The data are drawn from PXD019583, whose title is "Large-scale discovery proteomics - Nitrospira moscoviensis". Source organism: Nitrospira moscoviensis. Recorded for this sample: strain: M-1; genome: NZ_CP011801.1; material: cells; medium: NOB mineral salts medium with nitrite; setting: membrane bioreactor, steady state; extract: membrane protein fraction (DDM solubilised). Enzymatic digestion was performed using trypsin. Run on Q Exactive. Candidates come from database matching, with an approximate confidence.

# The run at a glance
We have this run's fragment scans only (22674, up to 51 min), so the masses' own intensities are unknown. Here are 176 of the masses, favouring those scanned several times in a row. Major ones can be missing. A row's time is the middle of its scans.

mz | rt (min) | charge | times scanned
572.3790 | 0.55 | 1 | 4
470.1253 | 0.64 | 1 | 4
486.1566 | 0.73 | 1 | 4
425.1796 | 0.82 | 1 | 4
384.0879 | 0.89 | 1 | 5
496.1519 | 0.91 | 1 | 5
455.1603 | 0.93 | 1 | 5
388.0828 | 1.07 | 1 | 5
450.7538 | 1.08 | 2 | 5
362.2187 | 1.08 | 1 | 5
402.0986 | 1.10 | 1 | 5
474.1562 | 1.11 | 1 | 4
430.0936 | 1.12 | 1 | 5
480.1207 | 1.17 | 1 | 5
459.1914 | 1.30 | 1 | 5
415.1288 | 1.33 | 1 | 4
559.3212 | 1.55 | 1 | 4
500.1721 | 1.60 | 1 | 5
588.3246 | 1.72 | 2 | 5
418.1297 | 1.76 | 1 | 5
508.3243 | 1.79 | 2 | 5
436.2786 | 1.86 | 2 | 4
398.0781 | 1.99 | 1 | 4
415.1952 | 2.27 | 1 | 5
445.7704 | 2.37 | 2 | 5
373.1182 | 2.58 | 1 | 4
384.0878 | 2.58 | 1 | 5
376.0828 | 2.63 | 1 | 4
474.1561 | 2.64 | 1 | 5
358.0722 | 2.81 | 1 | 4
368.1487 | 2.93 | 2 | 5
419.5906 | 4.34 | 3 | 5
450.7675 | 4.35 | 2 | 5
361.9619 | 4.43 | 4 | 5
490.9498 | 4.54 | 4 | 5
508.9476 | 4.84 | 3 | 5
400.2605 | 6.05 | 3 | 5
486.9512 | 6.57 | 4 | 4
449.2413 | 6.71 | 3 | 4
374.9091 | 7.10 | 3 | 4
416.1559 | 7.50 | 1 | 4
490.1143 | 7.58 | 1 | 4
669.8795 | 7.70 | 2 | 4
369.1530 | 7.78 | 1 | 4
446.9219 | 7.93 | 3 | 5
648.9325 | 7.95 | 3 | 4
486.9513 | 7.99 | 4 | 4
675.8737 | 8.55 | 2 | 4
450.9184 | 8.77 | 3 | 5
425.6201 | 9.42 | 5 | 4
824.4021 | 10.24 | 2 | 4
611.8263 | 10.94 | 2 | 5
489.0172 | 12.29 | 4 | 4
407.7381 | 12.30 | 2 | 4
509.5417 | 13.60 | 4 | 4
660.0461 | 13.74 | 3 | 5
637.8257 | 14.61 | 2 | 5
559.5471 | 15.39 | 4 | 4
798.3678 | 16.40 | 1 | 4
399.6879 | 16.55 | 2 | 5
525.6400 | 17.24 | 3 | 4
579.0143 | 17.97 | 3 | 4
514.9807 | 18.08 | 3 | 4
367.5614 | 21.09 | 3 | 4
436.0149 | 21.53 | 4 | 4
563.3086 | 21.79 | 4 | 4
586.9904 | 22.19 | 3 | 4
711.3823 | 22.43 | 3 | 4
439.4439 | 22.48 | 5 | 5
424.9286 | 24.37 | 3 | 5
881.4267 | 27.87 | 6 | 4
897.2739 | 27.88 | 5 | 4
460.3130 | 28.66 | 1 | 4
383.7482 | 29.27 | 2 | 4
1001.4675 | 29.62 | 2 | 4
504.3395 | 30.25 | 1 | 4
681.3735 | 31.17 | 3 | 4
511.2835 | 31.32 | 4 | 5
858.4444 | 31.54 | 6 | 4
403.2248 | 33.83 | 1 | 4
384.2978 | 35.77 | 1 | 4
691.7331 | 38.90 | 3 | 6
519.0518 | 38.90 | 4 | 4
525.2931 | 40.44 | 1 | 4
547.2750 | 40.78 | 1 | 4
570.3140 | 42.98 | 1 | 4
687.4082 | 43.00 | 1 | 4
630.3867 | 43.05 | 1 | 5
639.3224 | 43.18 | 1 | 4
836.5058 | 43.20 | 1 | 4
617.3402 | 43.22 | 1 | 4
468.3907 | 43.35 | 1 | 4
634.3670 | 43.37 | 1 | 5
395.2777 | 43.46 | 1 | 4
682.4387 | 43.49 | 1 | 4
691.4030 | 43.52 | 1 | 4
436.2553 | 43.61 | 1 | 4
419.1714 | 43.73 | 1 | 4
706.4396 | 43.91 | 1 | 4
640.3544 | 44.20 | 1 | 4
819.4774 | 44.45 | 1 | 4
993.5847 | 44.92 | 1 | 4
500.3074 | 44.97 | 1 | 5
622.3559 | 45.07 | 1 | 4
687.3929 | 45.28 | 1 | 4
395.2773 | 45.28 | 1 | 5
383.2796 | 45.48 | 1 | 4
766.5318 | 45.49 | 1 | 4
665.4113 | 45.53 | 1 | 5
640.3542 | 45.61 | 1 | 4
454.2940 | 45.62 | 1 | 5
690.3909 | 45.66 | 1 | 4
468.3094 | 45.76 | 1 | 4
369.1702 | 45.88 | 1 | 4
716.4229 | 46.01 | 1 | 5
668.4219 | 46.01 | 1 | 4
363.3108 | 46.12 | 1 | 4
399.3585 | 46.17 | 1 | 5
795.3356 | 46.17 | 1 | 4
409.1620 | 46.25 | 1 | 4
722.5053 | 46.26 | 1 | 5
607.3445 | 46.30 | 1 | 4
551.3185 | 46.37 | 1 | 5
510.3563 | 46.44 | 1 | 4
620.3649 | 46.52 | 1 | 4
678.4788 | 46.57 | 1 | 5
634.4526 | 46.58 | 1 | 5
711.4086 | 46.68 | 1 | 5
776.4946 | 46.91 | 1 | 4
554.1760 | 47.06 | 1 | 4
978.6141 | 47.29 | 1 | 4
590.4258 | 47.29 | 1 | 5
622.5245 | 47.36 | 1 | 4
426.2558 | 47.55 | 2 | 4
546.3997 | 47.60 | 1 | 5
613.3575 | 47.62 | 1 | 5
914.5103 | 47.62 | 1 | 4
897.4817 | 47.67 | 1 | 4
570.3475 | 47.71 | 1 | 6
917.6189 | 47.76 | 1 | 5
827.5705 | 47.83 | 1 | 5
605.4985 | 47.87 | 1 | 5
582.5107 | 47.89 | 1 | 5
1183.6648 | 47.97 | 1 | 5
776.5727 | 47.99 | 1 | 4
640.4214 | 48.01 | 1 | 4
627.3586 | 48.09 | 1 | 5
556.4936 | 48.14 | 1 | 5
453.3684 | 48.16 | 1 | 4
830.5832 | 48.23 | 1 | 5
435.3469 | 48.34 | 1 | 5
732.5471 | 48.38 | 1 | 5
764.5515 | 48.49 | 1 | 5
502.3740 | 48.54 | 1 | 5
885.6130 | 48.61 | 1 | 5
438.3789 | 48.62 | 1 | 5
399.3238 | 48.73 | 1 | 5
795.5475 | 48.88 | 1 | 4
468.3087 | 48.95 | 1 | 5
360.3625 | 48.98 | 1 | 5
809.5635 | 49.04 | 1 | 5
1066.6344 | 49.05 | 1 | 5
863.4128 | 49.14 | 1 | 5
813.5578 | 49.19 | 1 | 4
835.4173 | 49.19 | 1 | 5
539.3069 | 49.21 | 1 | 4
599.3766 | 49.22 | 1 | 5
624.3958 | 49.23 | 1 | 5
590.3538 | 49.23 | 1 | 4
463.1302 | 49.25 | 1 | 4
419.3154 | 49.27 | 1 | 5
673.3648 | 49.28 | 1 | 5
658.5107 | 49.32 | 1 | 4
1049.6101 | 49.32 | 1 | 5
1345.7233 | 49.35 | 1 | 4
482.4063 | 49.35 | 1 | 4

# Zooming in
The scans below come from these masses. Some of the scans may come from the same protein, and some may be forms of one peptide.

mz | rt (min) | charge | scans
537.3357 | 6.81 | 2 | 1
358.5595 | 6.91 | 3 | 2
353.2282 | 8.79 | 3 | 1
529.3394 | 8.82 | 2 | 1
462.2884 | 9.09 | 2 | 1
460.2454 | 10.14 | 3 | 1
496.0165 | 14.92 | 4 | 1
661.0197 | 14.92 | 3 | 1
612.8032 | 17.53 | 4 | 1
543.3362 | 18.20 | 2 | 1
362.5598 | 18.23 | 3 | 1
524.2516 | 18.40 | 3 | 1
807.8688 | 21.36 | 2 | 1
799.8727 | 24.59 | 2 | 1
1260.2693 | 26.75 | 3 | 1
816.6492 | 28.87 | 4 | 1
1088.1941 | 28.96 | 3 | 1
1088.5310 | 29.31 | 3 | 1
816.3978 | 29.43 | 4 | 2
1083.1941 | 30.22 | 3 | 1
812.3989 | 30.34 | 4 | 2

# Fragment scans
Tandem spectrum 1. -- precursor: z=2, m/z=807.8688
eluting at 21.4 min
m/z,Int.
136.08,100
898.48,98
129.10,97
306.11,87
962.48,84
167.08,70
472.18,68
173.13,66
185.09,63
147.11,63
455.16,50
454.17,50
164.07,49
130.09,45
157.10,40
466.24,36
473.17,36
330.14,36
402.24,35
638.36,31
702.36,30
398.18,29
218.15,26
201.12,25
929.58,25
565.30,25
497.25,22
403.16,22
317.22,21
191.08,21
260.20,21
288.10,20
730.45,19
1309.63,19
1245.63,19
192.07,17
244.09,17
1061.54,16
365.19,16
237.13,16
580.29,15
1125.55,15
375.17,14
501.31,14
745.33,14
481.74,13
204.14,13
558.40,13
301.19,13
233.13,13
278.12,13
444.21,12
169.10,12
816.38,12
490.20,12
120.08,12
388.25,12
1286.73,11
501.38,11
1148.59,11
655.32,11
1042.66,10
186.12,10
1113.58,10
Peptide: (fo)-YNPSYPYHVTM(ox)AK
Probability correct: 0.90
From: Putative Nitrite oxidoreductase, alpha subunit (NITMOv2_4538, A0A0K2GJY5)
Marked peaks: imm(Y) (136.08); y8-64 (898.48); y1-18 (129.10); b2 (306.11); y8 (962.48); internal PS-18 (167.08); b4-18 (472.18); internal PS (185.09); y1 (147.11); a1 (164.07); y1-17 (130.09); internal PS-28 (157.10); y4 (466.24); b4-17 (473.17); y4-64 (402.24); y6-64 (638.36); y6 (702.36); internal PYH (398.18); y2 (218.15); y2-17 (201.12); y5 (565.30); internal PYHV (497.25); b3 (403.16); b2-18 (288.10); y11 (1309.63); y11-64 (1245.63); b1 (192.07); y9-64 (1061.54); y3 (365.19); internal HV (237.13); y9 (1125.55); a3 (375.17); y5-64 (501.31); internal PSYPYH (745.33); y8^2 (481.74); y3-64 (301.19); a2 (278.12); b4 (490.20); y11^2 (655.32)

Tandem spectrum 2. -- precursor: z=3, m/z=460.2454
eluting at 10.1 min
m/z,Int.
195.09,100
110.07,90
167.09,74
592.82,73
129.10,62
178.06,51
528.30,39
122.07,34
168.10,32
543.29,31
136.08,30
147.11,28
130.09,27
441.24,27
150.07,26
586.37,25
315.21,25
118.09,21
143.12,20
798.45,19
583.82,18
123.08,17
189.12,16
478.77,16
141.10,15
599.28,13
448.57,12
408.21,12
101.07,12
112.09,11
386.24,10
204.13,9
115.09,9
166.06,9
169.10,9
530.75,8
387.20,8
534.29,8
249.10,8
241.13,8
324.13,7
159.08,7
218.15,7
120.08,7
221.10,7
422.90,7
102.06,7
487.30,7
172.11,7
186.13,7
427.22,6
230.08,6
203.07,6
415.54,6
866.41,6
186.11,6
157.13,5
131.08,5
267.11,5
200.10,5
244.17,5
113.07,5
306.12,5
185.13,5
Peptide: GHETRPDGRAIAV
Probability correct: 0.99
From: Putative Nitrite oxidoreductase, alpha subunit (NITMOv2_4538, A0A0K2GJY5)
Marked peaks: b2 (195.09); imm(H) (110.07); a2 (167.09); y11^2 (592.82); y10^2 (528.30); y12^3 (441.24); y6 (586.37); y1 (118.09); y8 (798.45); y11-18^2 (583.82); y2 (189.12); imm(R-17) (112.09); b10-17^2 (530.75); internal ETR (387.20); internal HE-18 (249.10); b3 (324.13); imm(E) (102.06); internal AI-28 (157.13); internal HE (267.11); b3-18 (306.12); internal AI (185.13)

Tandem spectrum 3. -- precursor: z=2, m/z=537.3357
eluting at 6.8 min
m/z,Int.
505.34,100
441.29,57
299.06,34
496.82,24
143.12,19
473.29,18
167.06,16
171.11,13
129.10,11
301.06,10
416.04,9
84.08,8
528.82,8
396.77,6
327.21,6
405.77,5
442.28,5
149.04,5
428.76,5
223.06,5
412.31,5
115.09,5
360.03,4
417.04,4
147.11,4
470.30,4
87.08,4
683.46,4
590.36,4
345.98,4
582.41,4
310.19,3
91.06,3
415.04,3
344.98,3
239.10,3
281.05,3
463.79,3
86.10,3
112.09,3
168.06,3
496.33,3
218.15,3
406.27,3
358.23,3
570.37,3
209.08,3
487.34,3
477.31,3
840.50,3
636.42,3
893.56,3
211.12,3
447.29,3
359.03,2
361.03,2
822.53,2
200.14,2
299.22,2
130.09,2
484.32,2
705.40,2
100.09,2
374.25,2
Peptide: VARLM(ox)IRAK
Probability correct: 0.99
From: Putative Nitrite oxidoreductase, alpha subunit (NITMOv2_4538, A0A0K2GJY5)
Marked peaks: precursor-64^2 (505.34); a2 (143.12); b2 (171.11); y1-18 (129.10); imm(K-17) (84.08); precursor-17^2 (528.82); b3 (327.21); b7^2 (428.76); y1 (147.11); y6-64 (683.46); b3-17 (310.19); imm(L/I) (86.10); imm(R-17) (112.09); y2 (218.15); y5-64 (570.37); y4 (487.34); b6-64 (636.42); y2-18 (200.14); a3 (299.22); y1-17 (130.09); y3 (374.25)

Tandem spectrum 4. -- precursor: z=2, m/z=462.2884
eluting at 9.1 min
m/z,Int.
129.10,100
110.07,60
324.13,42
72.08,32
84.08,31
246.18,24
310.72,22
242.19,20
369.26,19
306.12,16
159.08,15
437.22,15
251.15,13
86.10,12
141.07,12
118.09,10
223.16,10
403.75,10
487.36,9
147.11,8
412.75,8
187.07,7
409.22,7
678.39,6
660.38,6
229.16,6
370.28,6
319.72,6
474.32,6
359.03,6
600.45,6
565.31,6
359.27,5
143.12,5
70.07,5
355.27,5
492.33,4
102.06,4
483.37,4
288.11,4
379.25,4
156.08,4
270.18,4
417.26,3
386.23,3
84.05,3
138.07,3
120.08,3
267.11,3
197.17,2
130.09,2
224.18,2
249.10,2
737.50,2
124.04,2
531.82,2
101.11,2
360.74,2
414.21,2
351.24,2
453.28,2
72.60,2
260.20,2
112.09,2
Peptide: GEHIKIKV
Probability correct: 0.99
From: Putative Nitrite oxidoreductase, alpha subunit (NITMOv2_4538, A0A0K2GJY5)
Marked peaks: imm(H) (110.07); b3 (324.13); imm(V) (72.08); imm(K-17) (84.08); y2 (246.18); internal IK (242.19); y6^2 (369.26); b3-18 (306.12); a2 (159.08); b4 (437.22); internal HI (251.15); imm(L/I) (86.10); y1 (118.09); internal HI-28 (223.16); b7^2 (403.75); y4 (487.36); b2 (187.07); a4 (409.22); b6 (678.39); b6-18 (660.38); y2-17 (229.16); internal KIK (370.28); y5 (600.45); b5 (565.31); y3 (359.27); internal IKI (355.27); internal HIKI (492.33); imm(E) (102.06); internal IKIK (483.37); internal HIK (379.25); imm(E-18) (84.05); internal EH (267.11); internal EH-18 (249.10); y6 (737.50); imm(K) (101.11); y6-17^2 (360.74); precursor-18^2 (453.28)

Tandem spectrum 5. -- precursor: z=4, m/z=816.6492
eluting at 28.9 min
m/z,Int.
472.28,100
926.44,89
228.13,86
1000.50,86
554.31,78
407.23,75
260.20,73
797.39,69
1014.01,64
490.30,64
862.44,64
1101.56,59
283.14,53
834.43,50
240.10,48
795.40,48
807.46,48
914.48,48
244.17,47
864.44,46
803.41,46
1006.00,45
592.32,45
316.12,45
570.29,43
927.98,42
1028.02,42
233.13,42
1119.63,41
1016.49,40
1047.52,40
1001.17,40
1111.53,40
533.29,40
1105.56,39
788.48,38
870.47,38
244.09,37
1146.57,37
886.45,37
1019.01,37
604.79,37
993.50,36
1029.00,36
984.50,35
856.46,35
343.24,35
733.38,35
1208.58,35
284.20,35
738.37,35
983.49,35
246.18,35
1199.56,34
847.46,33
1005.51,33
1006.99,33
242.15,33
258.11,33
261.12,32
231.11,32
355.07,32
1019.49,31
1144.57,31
Peptide: AEDGGIGARGPWEPVRTGFTPGQENEFM(ox)IK as its M+1 isotope
Probability correct: 0.90
From: Putative Nitrite oxidoreductase, alpha subunit (NITMOv2_4538, A0A0K2GJY5)
Marked peaks: y7 (926.44); internal GGI (228.13); y4 (554.31); y3 (407.23); y2 (260.20); y6 (797.39); y4-64 (490.30); y7-64 (862.44); internal PGQ (283.14); b3 (316.12); b20^2 (1028.02); y9-64 (1047.52); y9 (1111.53); b20-18^2 (1019.01); y10^2 (604.79); y3-64 (343.24); y10 (1208.58); internal IGA (242.15); b20-17^2 (1019.49); y10-64 (1144.57)

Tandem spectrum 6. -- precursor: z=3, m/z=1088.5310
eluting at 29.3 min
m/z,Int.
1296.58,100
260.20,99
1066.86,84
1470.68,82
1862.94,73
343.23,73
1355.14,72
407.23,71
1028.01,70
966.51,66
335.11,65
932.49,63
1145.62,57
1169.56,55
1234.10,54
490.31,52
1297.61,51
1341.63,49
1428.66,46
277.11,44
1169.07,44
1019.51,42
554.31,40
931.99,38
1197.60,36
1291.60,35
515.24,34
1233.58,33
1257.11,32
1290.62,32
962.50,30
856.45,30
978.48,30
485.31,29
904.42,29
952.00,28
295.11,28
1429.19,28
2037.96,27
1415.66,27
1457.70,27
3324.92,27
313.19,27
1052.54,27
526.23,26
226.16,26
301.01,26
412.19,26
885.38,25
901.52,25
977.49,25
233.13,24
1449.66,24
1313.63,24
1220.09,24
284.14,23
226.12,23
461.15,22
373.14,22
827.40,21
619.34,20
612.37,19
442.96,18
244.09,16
Peptide: AEDGGIGARGPWEPVRTGFTPGQENEFM(ox)IK as its M+1 isotope
Probability correct: 0.90
From: Putative Nitrite oxidoreductase, alpha subunit (NITMOv2_4538, A0A0K2GJY5)
Marked peaks: b13 (1296.58); y2 (260.20); precursor-64^3 (1066.86); y3-64 (343.23); b26^2 (1355.14); y3 (407.23); b20^2 (1028.01); y4-64 (490.31); b27^2 (1428.66); b23^2 (1169.07); b20-17^2 (1019.51); y4 (554.31); y11-18 (1291.60); b24^2 (1233.58); b25^2 (1290.62); b20-17 (2037.96); internal PGQEN (526.23); b19^2 (977.49); b4 (373.14); b9 (827.40)

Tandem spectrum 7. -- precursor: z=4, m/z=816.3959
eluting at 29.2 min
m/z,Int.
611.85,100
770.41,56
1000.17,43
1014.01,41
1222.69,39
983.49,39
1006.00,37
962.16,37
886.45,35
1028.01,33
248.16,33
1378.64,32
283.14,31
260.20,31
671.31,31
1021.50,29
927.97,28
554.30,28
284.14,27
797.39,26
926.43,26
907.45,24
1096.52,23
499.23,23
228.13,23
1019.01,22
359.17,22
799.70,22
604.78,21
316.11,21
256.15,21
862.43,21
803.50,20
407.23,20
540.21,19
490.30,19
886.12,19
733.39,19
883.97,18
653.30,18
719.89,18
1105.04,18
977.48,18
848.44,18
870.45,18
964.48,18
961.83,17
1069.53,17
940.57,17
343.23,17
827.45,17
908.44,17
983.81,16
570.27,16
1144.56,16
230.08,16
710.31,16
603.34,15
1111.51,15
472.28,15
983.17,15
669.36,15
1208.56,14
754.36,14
Peptide: AEDGGIGARGPWEPVRTGFTPGQENEFM(ox)IK
Probability correct: 0.90
From: Putative Nitrite oxidoreductase, alpha subunit (NITMOv2_4538, A0A0K2GJY5)
Marked peaks: b20^2 (1028.01); internal PGQ (283.14); y2 (260.20); y28^3 (1021.50); y4 (554.30); y6 (797.39); y7 (926.43); y24^3 (907.45); internal GGI (228.13); b20-18^2 (1019.01); y10^2 (604.78); b3 (316.11); y7-64 (862.43); y3 (407.23); y4-64 (490.30); y6-64 (733.39); b22^2 (1105.04); b19^2 (977.48); y3-64 (343.23); y10-64 (1144.56); internal DGG (230.08); y9 (1111.51); y10 (1208.56)

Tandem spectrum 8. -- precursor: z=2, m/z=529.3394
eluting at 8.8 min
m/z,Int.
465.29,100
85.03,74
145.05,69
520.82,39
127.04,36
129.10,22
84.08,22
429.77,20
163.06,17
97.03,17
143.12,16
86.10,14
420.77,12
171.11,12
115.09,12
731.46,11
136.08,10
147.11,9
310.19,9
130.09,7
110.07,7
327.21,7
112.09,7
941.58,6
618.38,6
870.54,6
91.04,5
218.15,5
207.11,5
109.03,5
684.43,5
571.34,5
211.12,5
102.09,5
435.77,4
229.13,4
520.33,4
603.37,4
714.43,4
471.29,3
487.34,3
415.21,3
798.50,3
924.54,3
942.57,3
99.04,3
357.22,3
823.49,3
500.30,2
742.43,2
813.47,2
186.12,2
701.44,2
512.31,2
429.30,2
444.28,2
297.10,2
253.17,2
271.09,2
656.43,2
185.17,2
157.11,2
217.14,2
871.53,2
Relative to scan 3, this peptide measures about 15.99 Da lighter. Shared peaks include that scan's b2, b3, y1, y2 and y4. Shifted by that mass, divided by the ion's charge: scan 3's b7^2 to 420.77.
Peptide: VARLMIRAK
Probability correct: 0.99
From: Putative Nitrite oxidoreductase, alpha subunit (NITMOv2_4538, A0A0K2GJY5)
Marked peaks: precursor-17^2 (520.82); y1-18 (129.10); imm(K-17) (84.08); a2 (143.12); imm(L/I) (86.10); b7^2 (420.77); b2 (171.11); y6 (731.46); y1 (147.11); b3-17 (310.19); y1-17 (130.09); b3 (327.21); imm(R-17) (112.09); y8-17 (941.58); y5 (618.38); y7-17 (870.54); y2 (218.15); b6 (684.43); b5 (571.34); y7-17^2 (435.77); precursor-18^2 (520.33); y6-17 (714.43); y8-17^2 (471.29); y4 (487.34); y3-17 (357.22); y7^2 (444.28); a6 (656.43)

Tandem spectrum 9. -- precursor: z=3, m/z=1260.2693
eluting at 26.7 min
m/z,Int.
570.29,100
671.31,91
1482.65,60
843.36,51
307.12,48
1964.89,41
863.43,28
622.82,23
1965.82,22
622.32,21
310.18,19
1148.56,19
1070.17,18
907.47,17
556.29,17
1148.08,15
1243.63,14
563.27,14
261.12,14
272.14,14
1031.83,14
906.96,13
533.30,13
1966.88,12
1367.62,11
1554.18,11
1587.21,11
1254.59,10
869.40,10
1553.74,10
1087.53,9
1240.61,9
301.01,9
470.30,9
Peptide: DRGINDGDYVYVDGNPVDRPYRGWKPSDPYYK as its M+2 isotope
Probability correct: 0.90
From: Putative Nitrite oxidoreductase, alpha subunit (NITMOv2_4538, A0A0K2GJY5)
Marked peaks: y4 (570.29); b6 (671.31); b13 (1482.65); b8 (843.36); b18 (1964.89); y2 (310.18); y14^2 13C (907.47); b5 (556.29); y19^2 (1148.08); internal PY (261.12); b2 (272.14); y14^2 (906.96); b12 (1367.62); y7 (869.40); y26^2 (1553.74); y10 (1240.61)

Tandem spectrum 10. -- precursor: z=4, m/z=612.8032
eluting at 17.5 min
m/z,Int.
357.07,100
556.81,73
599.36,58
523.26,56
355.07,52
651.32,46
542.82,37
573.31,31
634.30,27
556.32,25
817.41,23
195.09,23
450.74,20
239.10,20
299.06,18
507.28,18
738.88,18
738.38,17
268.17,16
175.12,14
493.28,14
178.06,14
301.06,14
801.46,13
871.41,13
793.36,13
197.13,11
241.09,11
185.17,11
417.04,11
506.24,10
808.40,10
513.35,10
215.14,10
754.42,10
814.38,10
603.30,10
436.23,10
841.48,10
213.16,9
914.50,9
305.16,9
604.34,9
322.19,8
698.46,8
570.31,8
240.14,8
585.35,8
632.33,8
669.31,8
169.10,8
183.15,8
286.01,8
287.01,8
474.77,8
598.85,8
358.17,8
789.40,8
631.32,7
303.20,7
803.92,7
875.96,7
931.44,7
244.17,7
Peptide: GHETRPDGRAIAVDTGYQSNFR as its M+1 isotope
Probability correct: 0.99
From: Putative Nitrite oxidoreductase, alpha subunit (NITMOv2_4538, A0A0K2GJY5)
Marked peaks: y4 (523.26); y5 (651.32); y5-17 (634.30); b16^2 (817.41); b2 (195.09); b14^2 13C (738.88); b14^2 (738.38); y1 (175.12); y7 (871.41); b7 (793.36); b16-18^2 (808.40); y6 (814.38); y3 (436.23); y2-17 (305.16); y2 (322.19); b12^2 (631.32)

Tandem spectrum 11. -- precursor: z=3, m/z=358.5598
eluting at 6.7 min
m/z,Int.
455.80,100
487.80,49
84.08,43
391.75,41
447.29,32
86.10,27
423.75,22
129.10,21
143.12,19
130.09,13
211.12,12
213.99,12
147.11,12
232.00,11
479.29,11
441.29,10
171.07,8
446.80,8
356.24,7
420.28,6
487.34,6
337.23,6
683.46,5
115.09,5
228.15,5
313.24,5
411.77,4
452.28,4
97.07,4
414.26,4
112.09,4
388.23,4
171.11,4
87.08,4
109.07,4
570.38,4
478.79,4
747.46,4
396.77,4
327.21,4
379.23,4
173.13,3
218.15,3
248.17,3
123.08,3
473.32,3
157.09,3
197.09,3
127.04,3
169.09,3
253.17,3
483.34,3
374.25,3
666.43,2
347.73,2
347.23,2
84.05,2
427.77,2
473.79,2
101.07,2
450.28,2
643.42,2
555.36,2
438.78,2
The same neutral mass as scan 3, in a different charge state and at about the same time. Shared peaks include that scan's b2, b3, y1, y2, y3 and y4.
Peptide: VARLM(ox)IRAK
Probability correct: 0.99
From: Putative Nitrite oxidoreductase, alpha subunit (NITMOv2_4538, A0A0K2GJY5)
Marked peaks: y8-64^2 (455.80); y8^2 (487.80); imm(K-17) (84.08); imm(L/I) (86.10); y1-18 (129.10); a2 (143.12); y1-17 (130.09); y1 (147.11); y8-17^2 (479.29); y7-64^2 (420.28); y4 (487.34); precursor-64^3 (337.23); y6-64 (683.46); y7^2 (452.28); imm(R-17) (112.09); b2 (171.11); y5-64 (570.38); y6 (747.46); b3 (327.21); y2 (218.15); y3 (374.25)

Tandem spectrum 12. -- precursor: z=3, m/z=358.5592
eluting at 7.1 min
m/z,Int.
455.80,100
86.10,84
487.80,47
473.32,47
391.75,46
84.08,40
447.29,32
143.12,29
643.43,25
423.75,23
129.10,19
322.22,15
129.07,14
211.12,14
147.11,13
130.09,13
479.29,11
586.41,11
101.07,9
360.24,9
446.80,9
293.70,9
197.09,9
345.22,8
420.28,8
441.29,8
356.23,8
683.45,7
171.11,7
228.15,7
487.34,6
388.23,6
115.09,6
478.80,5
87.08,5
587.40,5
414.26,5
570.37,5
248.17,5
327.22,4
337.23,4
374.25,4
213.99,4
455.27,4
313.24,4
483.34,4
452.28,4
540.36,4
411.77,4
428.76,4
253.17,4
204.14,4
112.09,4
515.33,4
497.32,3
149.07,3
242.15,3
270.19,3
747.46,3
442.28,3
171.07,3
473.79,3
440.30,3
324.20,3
The same neutral mass as scan 3, at another charge and at about the same time. Shared peaks include that scan's b2, b3, b7^2, y1, y3 and y4.
Peptide: VARLM(ox)IRAK
Probability correct: 0.99
From: Putative Nitrite oxidoreductase, alpha subunit (NITMOv2_4538, A0A0K2GJY5)
Marked peaks: y8-64^2 (455.80); imm(L/I) (86.10); y8^2 (487.80); imm(K-17) (84.08); a2 (143.12); y1-18 (129.10); y1 (147.11); y1-17 (130.09); y8-17^2 (479.29); y7-64^2 (420.28); y6-64 (683.45); b2 (171.11); y4 (487.34); y5-64 (570.37); b3 (327.22); precursor-64^3 (337.23); y3 (374.25); b8-18^2 (455.27); y7^2 (452.28); b7^2 (428.76); imm(R-17) (112.09); y6 (747.46); b4 (440.30)

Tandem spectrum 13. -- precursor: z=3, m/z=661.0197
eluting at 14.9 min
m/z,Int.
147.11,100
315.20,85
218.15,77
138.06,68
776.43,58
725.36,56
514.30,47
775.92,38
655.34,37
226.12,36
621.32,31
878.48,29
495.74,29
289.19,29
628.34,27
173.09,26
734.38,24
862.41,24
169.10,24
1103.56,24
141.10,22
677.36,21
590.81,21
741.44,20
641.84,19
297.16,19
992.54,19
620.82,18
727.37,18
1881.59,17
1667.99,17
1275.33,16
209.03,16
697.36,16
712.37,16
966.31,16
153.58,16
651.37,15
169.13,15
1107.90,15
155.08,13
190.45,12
Peptide: (fo)-RTPGVGEHQLHINPQAAK
Probability correct: 0.45
Alternatives: RT(fo)PGVGEHQLHINPQAAK (confidence 0.05)
Same sequence; the site is what is uncertain.
From: Putative Nitrite oxidoreductase, alpha subunit (NITMOv2_4538, A0A0K2GJY5), if the peptide is right
Marked peaks (first sequence): y1 (147.11); y2 (218.15); b7 (725.36); y5 (514.30); precursor-17^3 (655.34); internal PQ (226.12); y8 (878.48); b9^2 (495.74); y3 (289.19); y6 (628.34); b13^2 (734.38); b8 (862.41); b10 (1103.56); b12^2 (677.36); y7 (741.44); internal PQA (297.16); b11^2 (620.82); a7 (697.36); internal PG (155.08)

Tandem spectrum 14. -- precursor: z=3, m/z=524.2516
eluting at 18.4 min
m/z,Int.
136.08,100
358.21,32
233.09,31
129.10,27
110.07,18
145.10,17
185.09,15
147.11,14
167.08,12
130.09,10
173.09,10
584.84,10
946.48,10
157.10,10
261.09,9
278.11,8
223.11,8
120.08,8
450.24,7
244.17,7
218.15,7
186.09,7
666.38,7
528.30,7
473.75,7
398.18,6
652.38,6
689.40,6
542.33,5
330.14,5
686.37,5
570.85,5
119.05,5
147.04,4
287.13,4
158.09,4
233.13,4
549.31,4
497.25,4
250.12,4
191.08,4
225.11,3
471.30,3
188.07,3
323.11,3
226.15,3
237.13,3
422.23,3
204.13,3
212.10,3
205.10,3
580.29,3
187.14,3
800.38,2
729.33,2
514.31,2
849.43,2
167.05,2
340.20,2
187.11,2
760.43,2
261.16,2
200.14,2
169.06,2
Peptide: YNPSYPYHVTMAK
Probability correct: 0.99
From: Putative Nitrite oxidoreductase, alpha subunit (NITMOv2_4538, A0A0K2GJY5)
Marked peaks: imm(Y) (136.08); y1-18 (129.10); imm(H) (110.07); y1 (147.11); y1-17 (130.09); y8 (946.48); b2-17 (261.09); b2 (278.11); y4 (450.24); y2 (218.15); y8^2 (473.75); internal PYH (398.18); y6 (686.37); y5 (549.31); internal PYHV (497.25); a2 (250.12); y7 (849.43); y2-18 (200.14)

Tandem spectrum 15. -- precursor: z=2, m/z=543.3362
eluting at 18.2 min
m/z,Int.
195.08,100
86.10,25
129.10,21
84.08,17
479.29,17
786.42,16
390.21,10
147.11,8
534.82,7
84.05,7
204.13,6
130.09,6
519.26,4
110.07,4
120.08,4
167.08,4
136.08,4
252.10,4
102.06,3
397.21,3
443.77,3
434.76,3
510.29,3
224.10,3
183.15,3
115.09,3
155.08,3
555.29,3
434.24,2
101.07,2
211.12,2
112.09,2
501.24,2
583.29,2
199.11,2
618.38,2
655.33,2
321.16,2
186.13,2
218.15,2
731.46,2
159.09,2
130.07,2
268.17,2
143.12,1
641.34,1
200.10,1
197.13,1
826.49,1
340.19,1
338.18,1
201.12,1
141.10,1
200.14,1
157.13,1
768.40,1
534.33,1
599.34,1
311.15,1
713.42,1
Compared with scan 8, the neutral mass is about 27.99 Da heavier. Shared peaks include that scan's y1, y2, y5 and y6. Shifted by that mass, divided by the ion's charge: scan 8's b2 to 199.11, b5 to 599.34, b7^2 to 434.76.
Peptide: (fo)-VARLMIRAK
Probability correct: 0.75
From: Putative Nitrite oxidoreductase, alpha subunit (NITMOv2_4538, A0A0K2GJY5), if the peptide is right
Marked peaks: imm(L/I) (86.10); y1-18 (129.10); imm(K-17) (84.08); y1 (147.11); precursor-17^2 (534.82); y1-17 (130.09); b7^2 (434.76); imm(R-17) (112.09); b2 (199.11); y5 (618.38); y2 (218.15); y6 (731.46); b3-17 (338.18); y2-17 (201.12); y2-18 (200.14); precursor-18^2 (534.33); b5 (599.34)

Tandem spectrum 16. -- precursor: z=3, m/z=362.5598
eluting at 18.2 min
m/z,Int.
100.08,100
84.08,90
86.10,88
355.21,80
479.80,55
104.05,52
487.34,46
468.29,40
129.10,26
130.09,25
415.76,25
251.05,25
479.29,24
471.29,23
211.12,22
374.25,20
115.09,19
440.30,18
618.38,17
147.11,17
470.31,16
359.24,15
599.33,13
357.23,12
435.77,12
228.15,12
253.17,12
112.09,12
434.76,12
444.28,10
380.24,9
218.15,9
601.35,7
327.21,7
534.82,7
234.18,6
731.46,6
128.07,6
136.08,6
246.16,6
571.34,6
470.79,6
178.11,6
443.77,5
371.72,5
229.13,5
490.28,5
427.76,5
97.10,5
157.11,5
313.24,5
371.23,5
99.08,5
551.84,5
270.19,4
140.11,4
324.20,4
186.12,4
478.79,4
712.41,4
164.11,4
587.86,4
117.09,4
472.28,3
Relative to scan 8, this peptide measures about 27.99 Da heavier. Shared peaks include that scan's y1, y2, y4, y5, y6 and y7^2. Shifted by that mass, divided by the ion's charge: scan 8's b3 to 355.21, b5 to 599.33, b6 to 712.41, b7^2 to 434.76.
Peptide: (fo)-VARLMIRAK
Probability correct: 0.90
From: Putative Nitrite oxidoreductase, alpha subunit (NITMOv2_4538, A0A0K2GJY5)
Marked peaks: a1 (100.08); imm(K-17) (84.08); imm(L/I) (86.10); b3 (355.21); y8^2 (479.80); imm(M) (104.05); y4 (487.34); b4 (468.29); y1-18 (129.10); y1-17 (130.09); y8-17^2 (471.29); y3 (374.25); a4 (440.30); y5 (618.38); y1 (147.11); y4-17 (470.31); b5 (599.33); y3-17 (357.23); y7-17^2 (435.77); internal AR (228.15); imm(R-17) (112.09); b7^2 (434.76); y7^2 (444.28); y2 (218.15); y5-17 (601.35); a3 (327.21); y6 (731.46); b1 (128.07); a5 (571.34); b3^2 (178.11); internal RL (270.19); b6 (712.41)

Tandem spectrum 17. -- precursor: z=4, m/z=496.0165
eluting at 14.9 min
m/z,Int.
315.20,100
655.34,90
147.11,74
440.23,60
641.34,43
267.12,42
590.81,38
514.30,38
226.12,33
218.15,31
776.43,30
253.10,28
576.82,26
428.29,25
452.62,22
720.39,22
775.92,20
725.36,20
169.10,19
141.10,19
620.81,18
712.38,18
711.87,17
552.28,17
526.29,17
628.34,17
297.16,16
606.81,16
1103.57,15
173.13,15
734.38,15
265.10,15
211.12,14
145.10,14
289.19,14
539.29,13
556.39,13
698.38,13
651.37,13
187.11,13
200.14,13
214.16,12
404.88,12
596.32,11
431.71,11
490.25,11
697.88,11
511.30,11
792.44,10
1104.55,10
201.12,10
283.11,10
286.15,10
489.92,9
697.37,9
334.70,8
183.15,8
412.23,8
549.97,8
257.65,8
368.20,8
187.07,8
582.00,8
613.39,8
Peptide: (fo)-RTPGVGEHQLHINPQAAK
Probability correct: 0.85
From: Putative Nitrite oxidoreductase, alpha subunit (NITMOv2_4538, A0A0K2GJY5)
Marked peaks: y1 (147.11); b4 (440.23); y5 (514.30); y2 (218.15); b7 (725.36); b11^2 (620.81); b10^2 (552.28); y6 (628.34); internal PQA (297.16); b10 (1103.57); b13^2 (734.38); y3^2 (145.10); y3 (289.19); b5 (539.29); y2-18 (200.14); b6 (596.32); b8^2 (431.71); b13^3 13C (490.25); a5 (511.30); y2-17 (201.12); b2 (286.15); b13^3 (489.92); a7 (697.37); a4 (412.23); y5^2 (257.65); internal PQAA (368.20)

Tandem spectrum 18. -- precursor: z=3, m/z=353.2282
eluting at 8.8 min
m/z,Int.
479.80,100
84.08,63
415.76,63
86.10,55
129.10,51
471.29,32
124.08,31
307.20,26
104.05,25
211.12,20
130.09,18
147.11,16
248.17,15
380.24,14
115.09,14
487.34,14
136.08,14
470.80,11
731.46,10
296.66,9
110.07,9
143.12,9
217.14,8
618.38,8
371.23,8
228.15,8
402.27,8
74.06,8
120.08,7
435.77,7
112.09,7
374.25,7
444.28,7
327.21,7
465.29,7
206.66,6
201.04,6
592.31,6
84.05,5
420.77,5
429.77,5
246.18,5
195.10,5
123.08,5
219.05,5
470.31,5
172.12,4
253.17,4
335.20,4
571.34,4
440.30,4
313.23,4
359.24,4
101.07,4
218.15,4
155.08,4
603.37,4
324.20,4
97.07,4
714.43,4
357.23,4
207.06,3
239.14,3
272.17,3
Same neutral mass as scan 8, in a different charge state and at about the same time. Shared peaks include that scan's b5, b7^2, y1, y2, y4, y5, y6 and y7^2.
Peptide: VARLMIRAK
Probability correct: 0.99
From: Putative Nitrite oxidoreductase, alpha subunit (NITMOv2_4538, A0A0K2GJY5)
Marked peaks: y8^2 (479.80); imm(K-17) (84.08); imm(L/I) (86.10); y1-18 (129.10); y8-17^2 (471.29); imm(M) (104.05); y1-17 (130.09); y1 (147.11); y4 (487.34); y6 (731.46); a2 (143.12); y5 (618.38); internal AR (228.15); y1^2 (74.06); y7-17^2 (435.77); imm(R-17) (112.09); y3 (374.25); y7^2 (444.28); b3 (327.21); b7^2 (420.77); y4-17 (470.31); b5 (571.34); b4 (440.30); y2 (218.15); y6-17 (714.43); y3-17 (357.23)

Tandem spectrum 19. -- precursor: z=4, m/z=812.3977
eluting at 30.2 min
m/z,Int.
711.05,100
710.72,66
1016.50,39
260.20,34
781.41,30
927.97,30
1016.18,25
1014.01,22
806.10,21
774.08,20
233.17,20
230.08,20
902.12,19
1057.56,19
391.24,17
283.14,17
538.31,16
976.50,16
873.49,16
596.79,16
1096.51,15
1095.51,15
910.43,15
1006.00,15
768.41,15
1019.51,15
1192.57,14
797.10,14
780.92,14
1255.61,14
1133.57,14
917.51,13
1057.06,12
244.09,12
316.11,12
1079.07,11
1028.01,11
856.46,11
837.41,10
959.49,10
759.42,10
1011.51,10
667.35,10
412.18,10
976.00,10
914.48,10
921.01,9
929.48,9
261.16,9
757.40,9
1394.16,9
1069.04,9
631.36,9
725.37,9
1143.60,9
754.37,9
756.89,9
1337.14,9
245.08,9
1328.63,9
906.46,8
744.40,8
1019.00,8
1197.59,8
Relative to scan 7, this peptide measures about 15.99 Da lighter. The peaks in common include scan 7's b3, b20^2 and y2. Moved by the same mass: that scan's y3 to 391.24, y4 to 538.31, y7 to 910.43, y9 to 1095.51, y10 to 1192.57.
Peptide: AEDGGIGARGPWEPVRTGFTPGQENEFMIK
Probability correct: 0.90
From: Putative Nitrite oxidoreductase, alpha subunit (NITMOv2_4538, A0A0K2GJY5)
Marked peaks: y2 (260.20); y28^3 (1016.18); internal DGG (230.08); y24^3 (902.12); y3 (391.24); internal PGQ (283.14); y4 (538.31); y17^2 13C (976.50); y10^2 (596.79); y9 13C (1096.51); y9 (1095.51); y7 (910.43); b20-17^2 (1019.51); y10 (1192.57); y19^2 (1133.57); b3 (316.11); b20^2 (1028.01); y5 (667.35); internal PGQE (412.18); y17^2 (976.00); b20-18^2 (1019.00)

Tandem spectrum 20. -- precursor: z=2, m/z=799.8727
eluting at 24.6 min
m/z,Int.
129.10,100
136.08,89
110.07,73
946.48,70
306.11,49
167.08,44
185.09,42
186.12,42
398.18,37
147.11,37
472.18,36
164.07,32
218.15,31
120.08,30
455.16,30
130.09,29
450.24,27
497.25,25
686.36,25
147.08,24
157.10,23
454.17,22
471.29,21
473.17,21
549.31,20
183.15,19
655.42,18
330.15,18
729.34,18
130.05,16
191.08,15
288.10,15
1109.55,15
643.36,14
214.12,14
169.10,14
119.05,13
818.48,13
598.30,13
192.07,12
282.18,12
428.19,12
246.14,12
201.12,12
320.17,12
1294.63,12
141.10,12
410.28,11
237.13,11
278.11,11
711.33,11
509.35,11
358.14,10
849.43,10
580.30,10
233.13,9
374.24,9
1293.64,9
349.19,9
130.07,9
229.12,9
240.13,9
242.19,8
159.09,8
Against scan 1, this peptide measures about 15.99 Da lighter. Shared peaks include that scan's b1, b2, y1 and y2. Shifted by that mass: scan 1's y3 to 349.19, y4 to 450.24, y5 to 549.31, y6 to 686.36, y8 to 946.48.
Peptide: (fo)-YNPSYPYHVTMAK
Probability correct: 0.90
From: Putative Nitrite oxidoreductase, alpha subunit (NITMOv2_4538, A0A0K2GJY5)
Marked peaks: y1-18 (129.10); imm(Y) (136.08); imm(H) (110.07); y8 (946.48); b2 (306.11); internal PS-18 (167.08); internal PS (185.09); internal PYH (398.18); y1 (147.11); b4-18 (472.18); a1 (164.07); y2 (218.15); y1-17 (130.09); y4 (450.24); internal PYHV (497.25); y6 (686.36); internal PS-28 (157.10); b4-17 (473.17); y5 (549.31); internal PYHVTM (729.34); b2-18 (288.10); y9 (1109.55); b1 (192.07); y2-17 (201.12); internal HV (237.13); a2 (278.11); y7 (849.43); y11 (1293.64); y3 (349.19)

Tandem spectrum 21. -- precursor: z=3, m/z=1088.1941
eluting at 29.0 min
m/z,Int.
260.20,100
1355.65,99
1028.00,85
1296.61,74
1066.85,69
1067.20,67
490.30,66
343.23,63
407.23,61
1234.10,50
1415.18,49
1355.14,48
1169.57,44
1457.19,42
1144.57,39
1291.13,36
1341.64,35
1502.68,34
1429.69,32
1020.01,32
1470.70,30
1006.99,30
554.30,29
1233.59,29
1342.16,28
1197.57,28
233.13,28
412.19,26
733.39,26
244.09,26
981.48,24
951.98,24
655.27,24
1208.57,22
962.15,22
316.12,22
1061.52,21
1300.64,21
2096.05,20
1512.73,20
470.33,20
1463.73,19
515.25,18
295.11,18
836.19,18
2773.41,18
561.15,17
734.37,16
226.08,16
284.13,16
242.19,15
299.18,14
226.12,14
Same neutral mass as scan 7, in a different charge state and at about the same time. The peaks in common include that scan's b3, b20^2, y2, y3, y4 and y10.
Peptide: AEDGGIGARGPWEPVRTGFTPGQENEFM(ox)IK
Probability correct: 0.90
From: Putative Nitrite oxidoreductase, alpha subunit (NITMOv2_4538, A0A0K2GJY5)
Marked peaks: y2 (260.20); b20^2 (1028.00); b13 (1296.61); y4-64 (490.30); y3-64 (343.23); y3 (407.23); b24^2 13C (1234.10); b26^2 (1355.14); y10-64 (1144.57); y4 (554.30); b24^2 (1233.59); internal PGQE (412.19); y6-64 (733.39); b11 (981.48); internal PGQENE (655.27); y10 (1208.57); b3 (316.12); y18 (2096.05); y2-18 (242.19)

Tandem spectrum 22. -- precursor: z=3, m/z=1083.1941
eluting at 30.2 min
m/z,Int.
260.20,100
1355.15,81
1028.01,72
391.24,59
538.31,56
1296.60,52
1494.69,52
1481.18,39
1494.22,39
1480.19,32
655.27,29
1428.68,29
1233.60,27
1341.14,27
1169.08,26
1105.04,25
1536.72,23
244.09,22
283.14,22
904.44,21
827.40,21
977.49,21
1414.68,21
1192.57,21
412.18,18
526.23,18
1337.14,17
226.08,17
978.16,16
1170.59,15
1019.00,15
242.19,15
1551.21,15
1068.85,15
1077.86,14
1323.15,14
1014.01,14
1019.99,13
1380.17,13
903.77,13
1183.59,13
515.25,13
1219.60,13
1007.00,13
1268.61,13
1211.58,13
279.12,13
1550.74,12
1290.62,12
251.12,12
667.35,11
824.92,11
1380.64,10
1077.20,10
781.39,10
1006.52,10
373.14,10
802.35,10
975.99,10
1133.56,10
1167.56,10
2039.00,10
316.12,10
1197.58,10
Peptide: AEDGGIGARGPWEPVRTGFTPGQENEFMIK as its M+1 isotope
Probability correct: 0.99
From: Putative Nitrite oxidoreductase, alpha subunit (NITMOv2_4538, A0A0K2GJY5)
Marked peaks: y2 (260.20); b26^2 (1355.15); b20^2 (1028.01); y3 (391.24); y4 (538.31); b13 (1296.60); internal PGQENE (655.27); b27^2 (1428.68); b24^2 (1233.60); b23^2 (1169.08); b22^2 (1105.04); internal EN (244.09); internal PGQ (283.14); b9 (827.40); b19^2 (977.49); y10 (1192.57); internal PGQE (412.18); internal PGQEN (526.23); internal EN-18 (226.08); b20-18^2 (1019.00); y2-18 (242.19); a13 (1268.61); internal FM (279.12); b29^2 (1550.74); b25^2 (1290.62); internal FM-28 (251.12); y5 (667.35); b16^2 (824.92); y6 (781.39); b4 (373.14); y17^2 (975.99); y19^2 (1133.56); b12 (1167.56); b3 (316.12)

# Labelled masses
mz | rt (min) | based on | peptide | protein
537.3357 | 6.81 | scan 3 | VARLM(ox)IRAK | Putative Nitrite oxidoreductase, alpha subunit (A0A0K2GJY5)
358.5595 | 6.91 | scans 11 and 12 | VARLM(ox)IRAK | Putative Nitrite oxidoreductase, alpha subunit (A0A0K2GJY5)
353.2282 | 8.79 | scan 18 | VARLMIRAK | Putative Nitrite oxidoreductase, alpha subunit (A0A0K2GJY5)
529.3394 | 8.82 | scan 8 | VARLMIRAK | Putative Nitrite oxidoreductase, alpha subunit (A0A0K2GJY5)
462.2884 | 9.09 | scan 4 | GEHIKIKV | Putative Nitrite oxidoreductase, alpha subunit (A0A0K2GJY5)
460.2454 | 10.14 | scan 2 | GHETRPDGRAIAV | Putative Nitrite oxidoreductase, alpha subunit (A0A0K2GJY5)
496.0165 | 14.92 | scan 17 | (fo)-RTPGVGEHQLHINPQAAK | Putative Nitrite oxidoreductase, alpha subunit (A0A0K2GJY5)
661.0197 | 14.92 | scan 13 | (fo)-RTPGVGEHQLHINPQAAK (only a guess) | Putative Nitrite oxidoreductase, alpha subunit (A0A0K2GJY5), if the peptide is right
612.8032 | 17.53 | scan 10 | GHETRPDGRAIAVDTGYQSNFR as its M+1 isotope | Putative Nitrite oxidoreductase, alpha subunit (A0A0K2GJY5)
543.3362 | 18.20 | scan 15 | (fo)-VARLMIRAK (uncertain) | Putative Nitrite oxidoreductase, alpha subunit (A0A0K2GJY5), if the peptide is right
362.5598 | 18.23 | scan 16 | (fo)-VARLMIRAK | Putative Nitrite oxidoreductase, alpha subunit (A0A0K2GJY5)
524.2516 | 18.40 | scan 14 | YNPSYPYHVTMAK | Putative Nitrite oxidoreductase, alpha subunit (A0A0K2GJY5)
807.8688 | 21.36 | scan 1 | (fo)-YNPSYPYHVTM(ox)AK | Putative Nitrite oxidoreductase, alpha subunit (A0A0K2GJY5)
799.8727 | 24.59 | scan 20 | (fo)-YNPSYPYHVTMAK | Putative Nitrite oxidoreductase, alpha subunit (A0A0K2GJY5)
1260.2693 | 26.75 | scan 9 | DRGINDGDYVYVDGNPVDRPYRGWKPSDPYYK as its M+2 isotope | Putative Nitrite oxidoreductase, alpha subunit (A0A0K2GJY5)
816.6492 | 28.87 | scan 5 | AEDGGIGARGPWEPVRTGFTPGQENEFM(ox)IK as its M+1 isotope | Putative Nitrite oxidoreductase, alpha subunit (A0A0K2GJY5)
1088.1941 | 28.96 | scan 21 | AEDGGIGARGPWEPVRTGFTPGQENEFM(ox)IK | Putative Nitrite oxidoreductase, alpha subunit (A0A0K2GJY5)
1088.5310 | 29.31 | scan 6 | AEDGGIGARGPWEPVRTGFTPGQENEFM(ox)IK as its M+1 isotope | Putative Nitrite oxidoreductase, alpha subunit (A0A0K2GJY5)
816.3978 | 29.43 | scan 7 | AEDGGIGARGPWEPVRTGFTPGQENEFM(ox)IK | Putative Nitrite oxidoreductase, alpha subunit (A0A0K2GJY5)
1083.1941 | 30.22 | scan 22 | AEDGGIGARGPWEPVRTGFTPGQENEFMIK as its M+1 isotope | Putative Nitrite oxidoreductase, alpha subunit (A0A0K2GJY5)
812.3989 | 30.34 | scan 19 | AEDGGIGARGPWEPVRTGFTPGQENEFMIK | Putative Nitrite oxidoreductase, alpha subunit (A0A0K2GJY5)

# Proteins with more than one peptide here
- Scans 1, 2, 3, 4, 5, 6, 7, 8, 9, 10, 11, 12, 14, 16, 17, 18, 19, 20, 21 and 22: 8 peptides of Putative Nitrite oxidoreductase, alpha subunit (NITMOv2_4538, A0A0K2GJY5). These scans cover residues 944-1015, 1028-1049, 1105-1134 and 1138-1145 of its 1145 residues. Scans 13 and 15 may belong here too.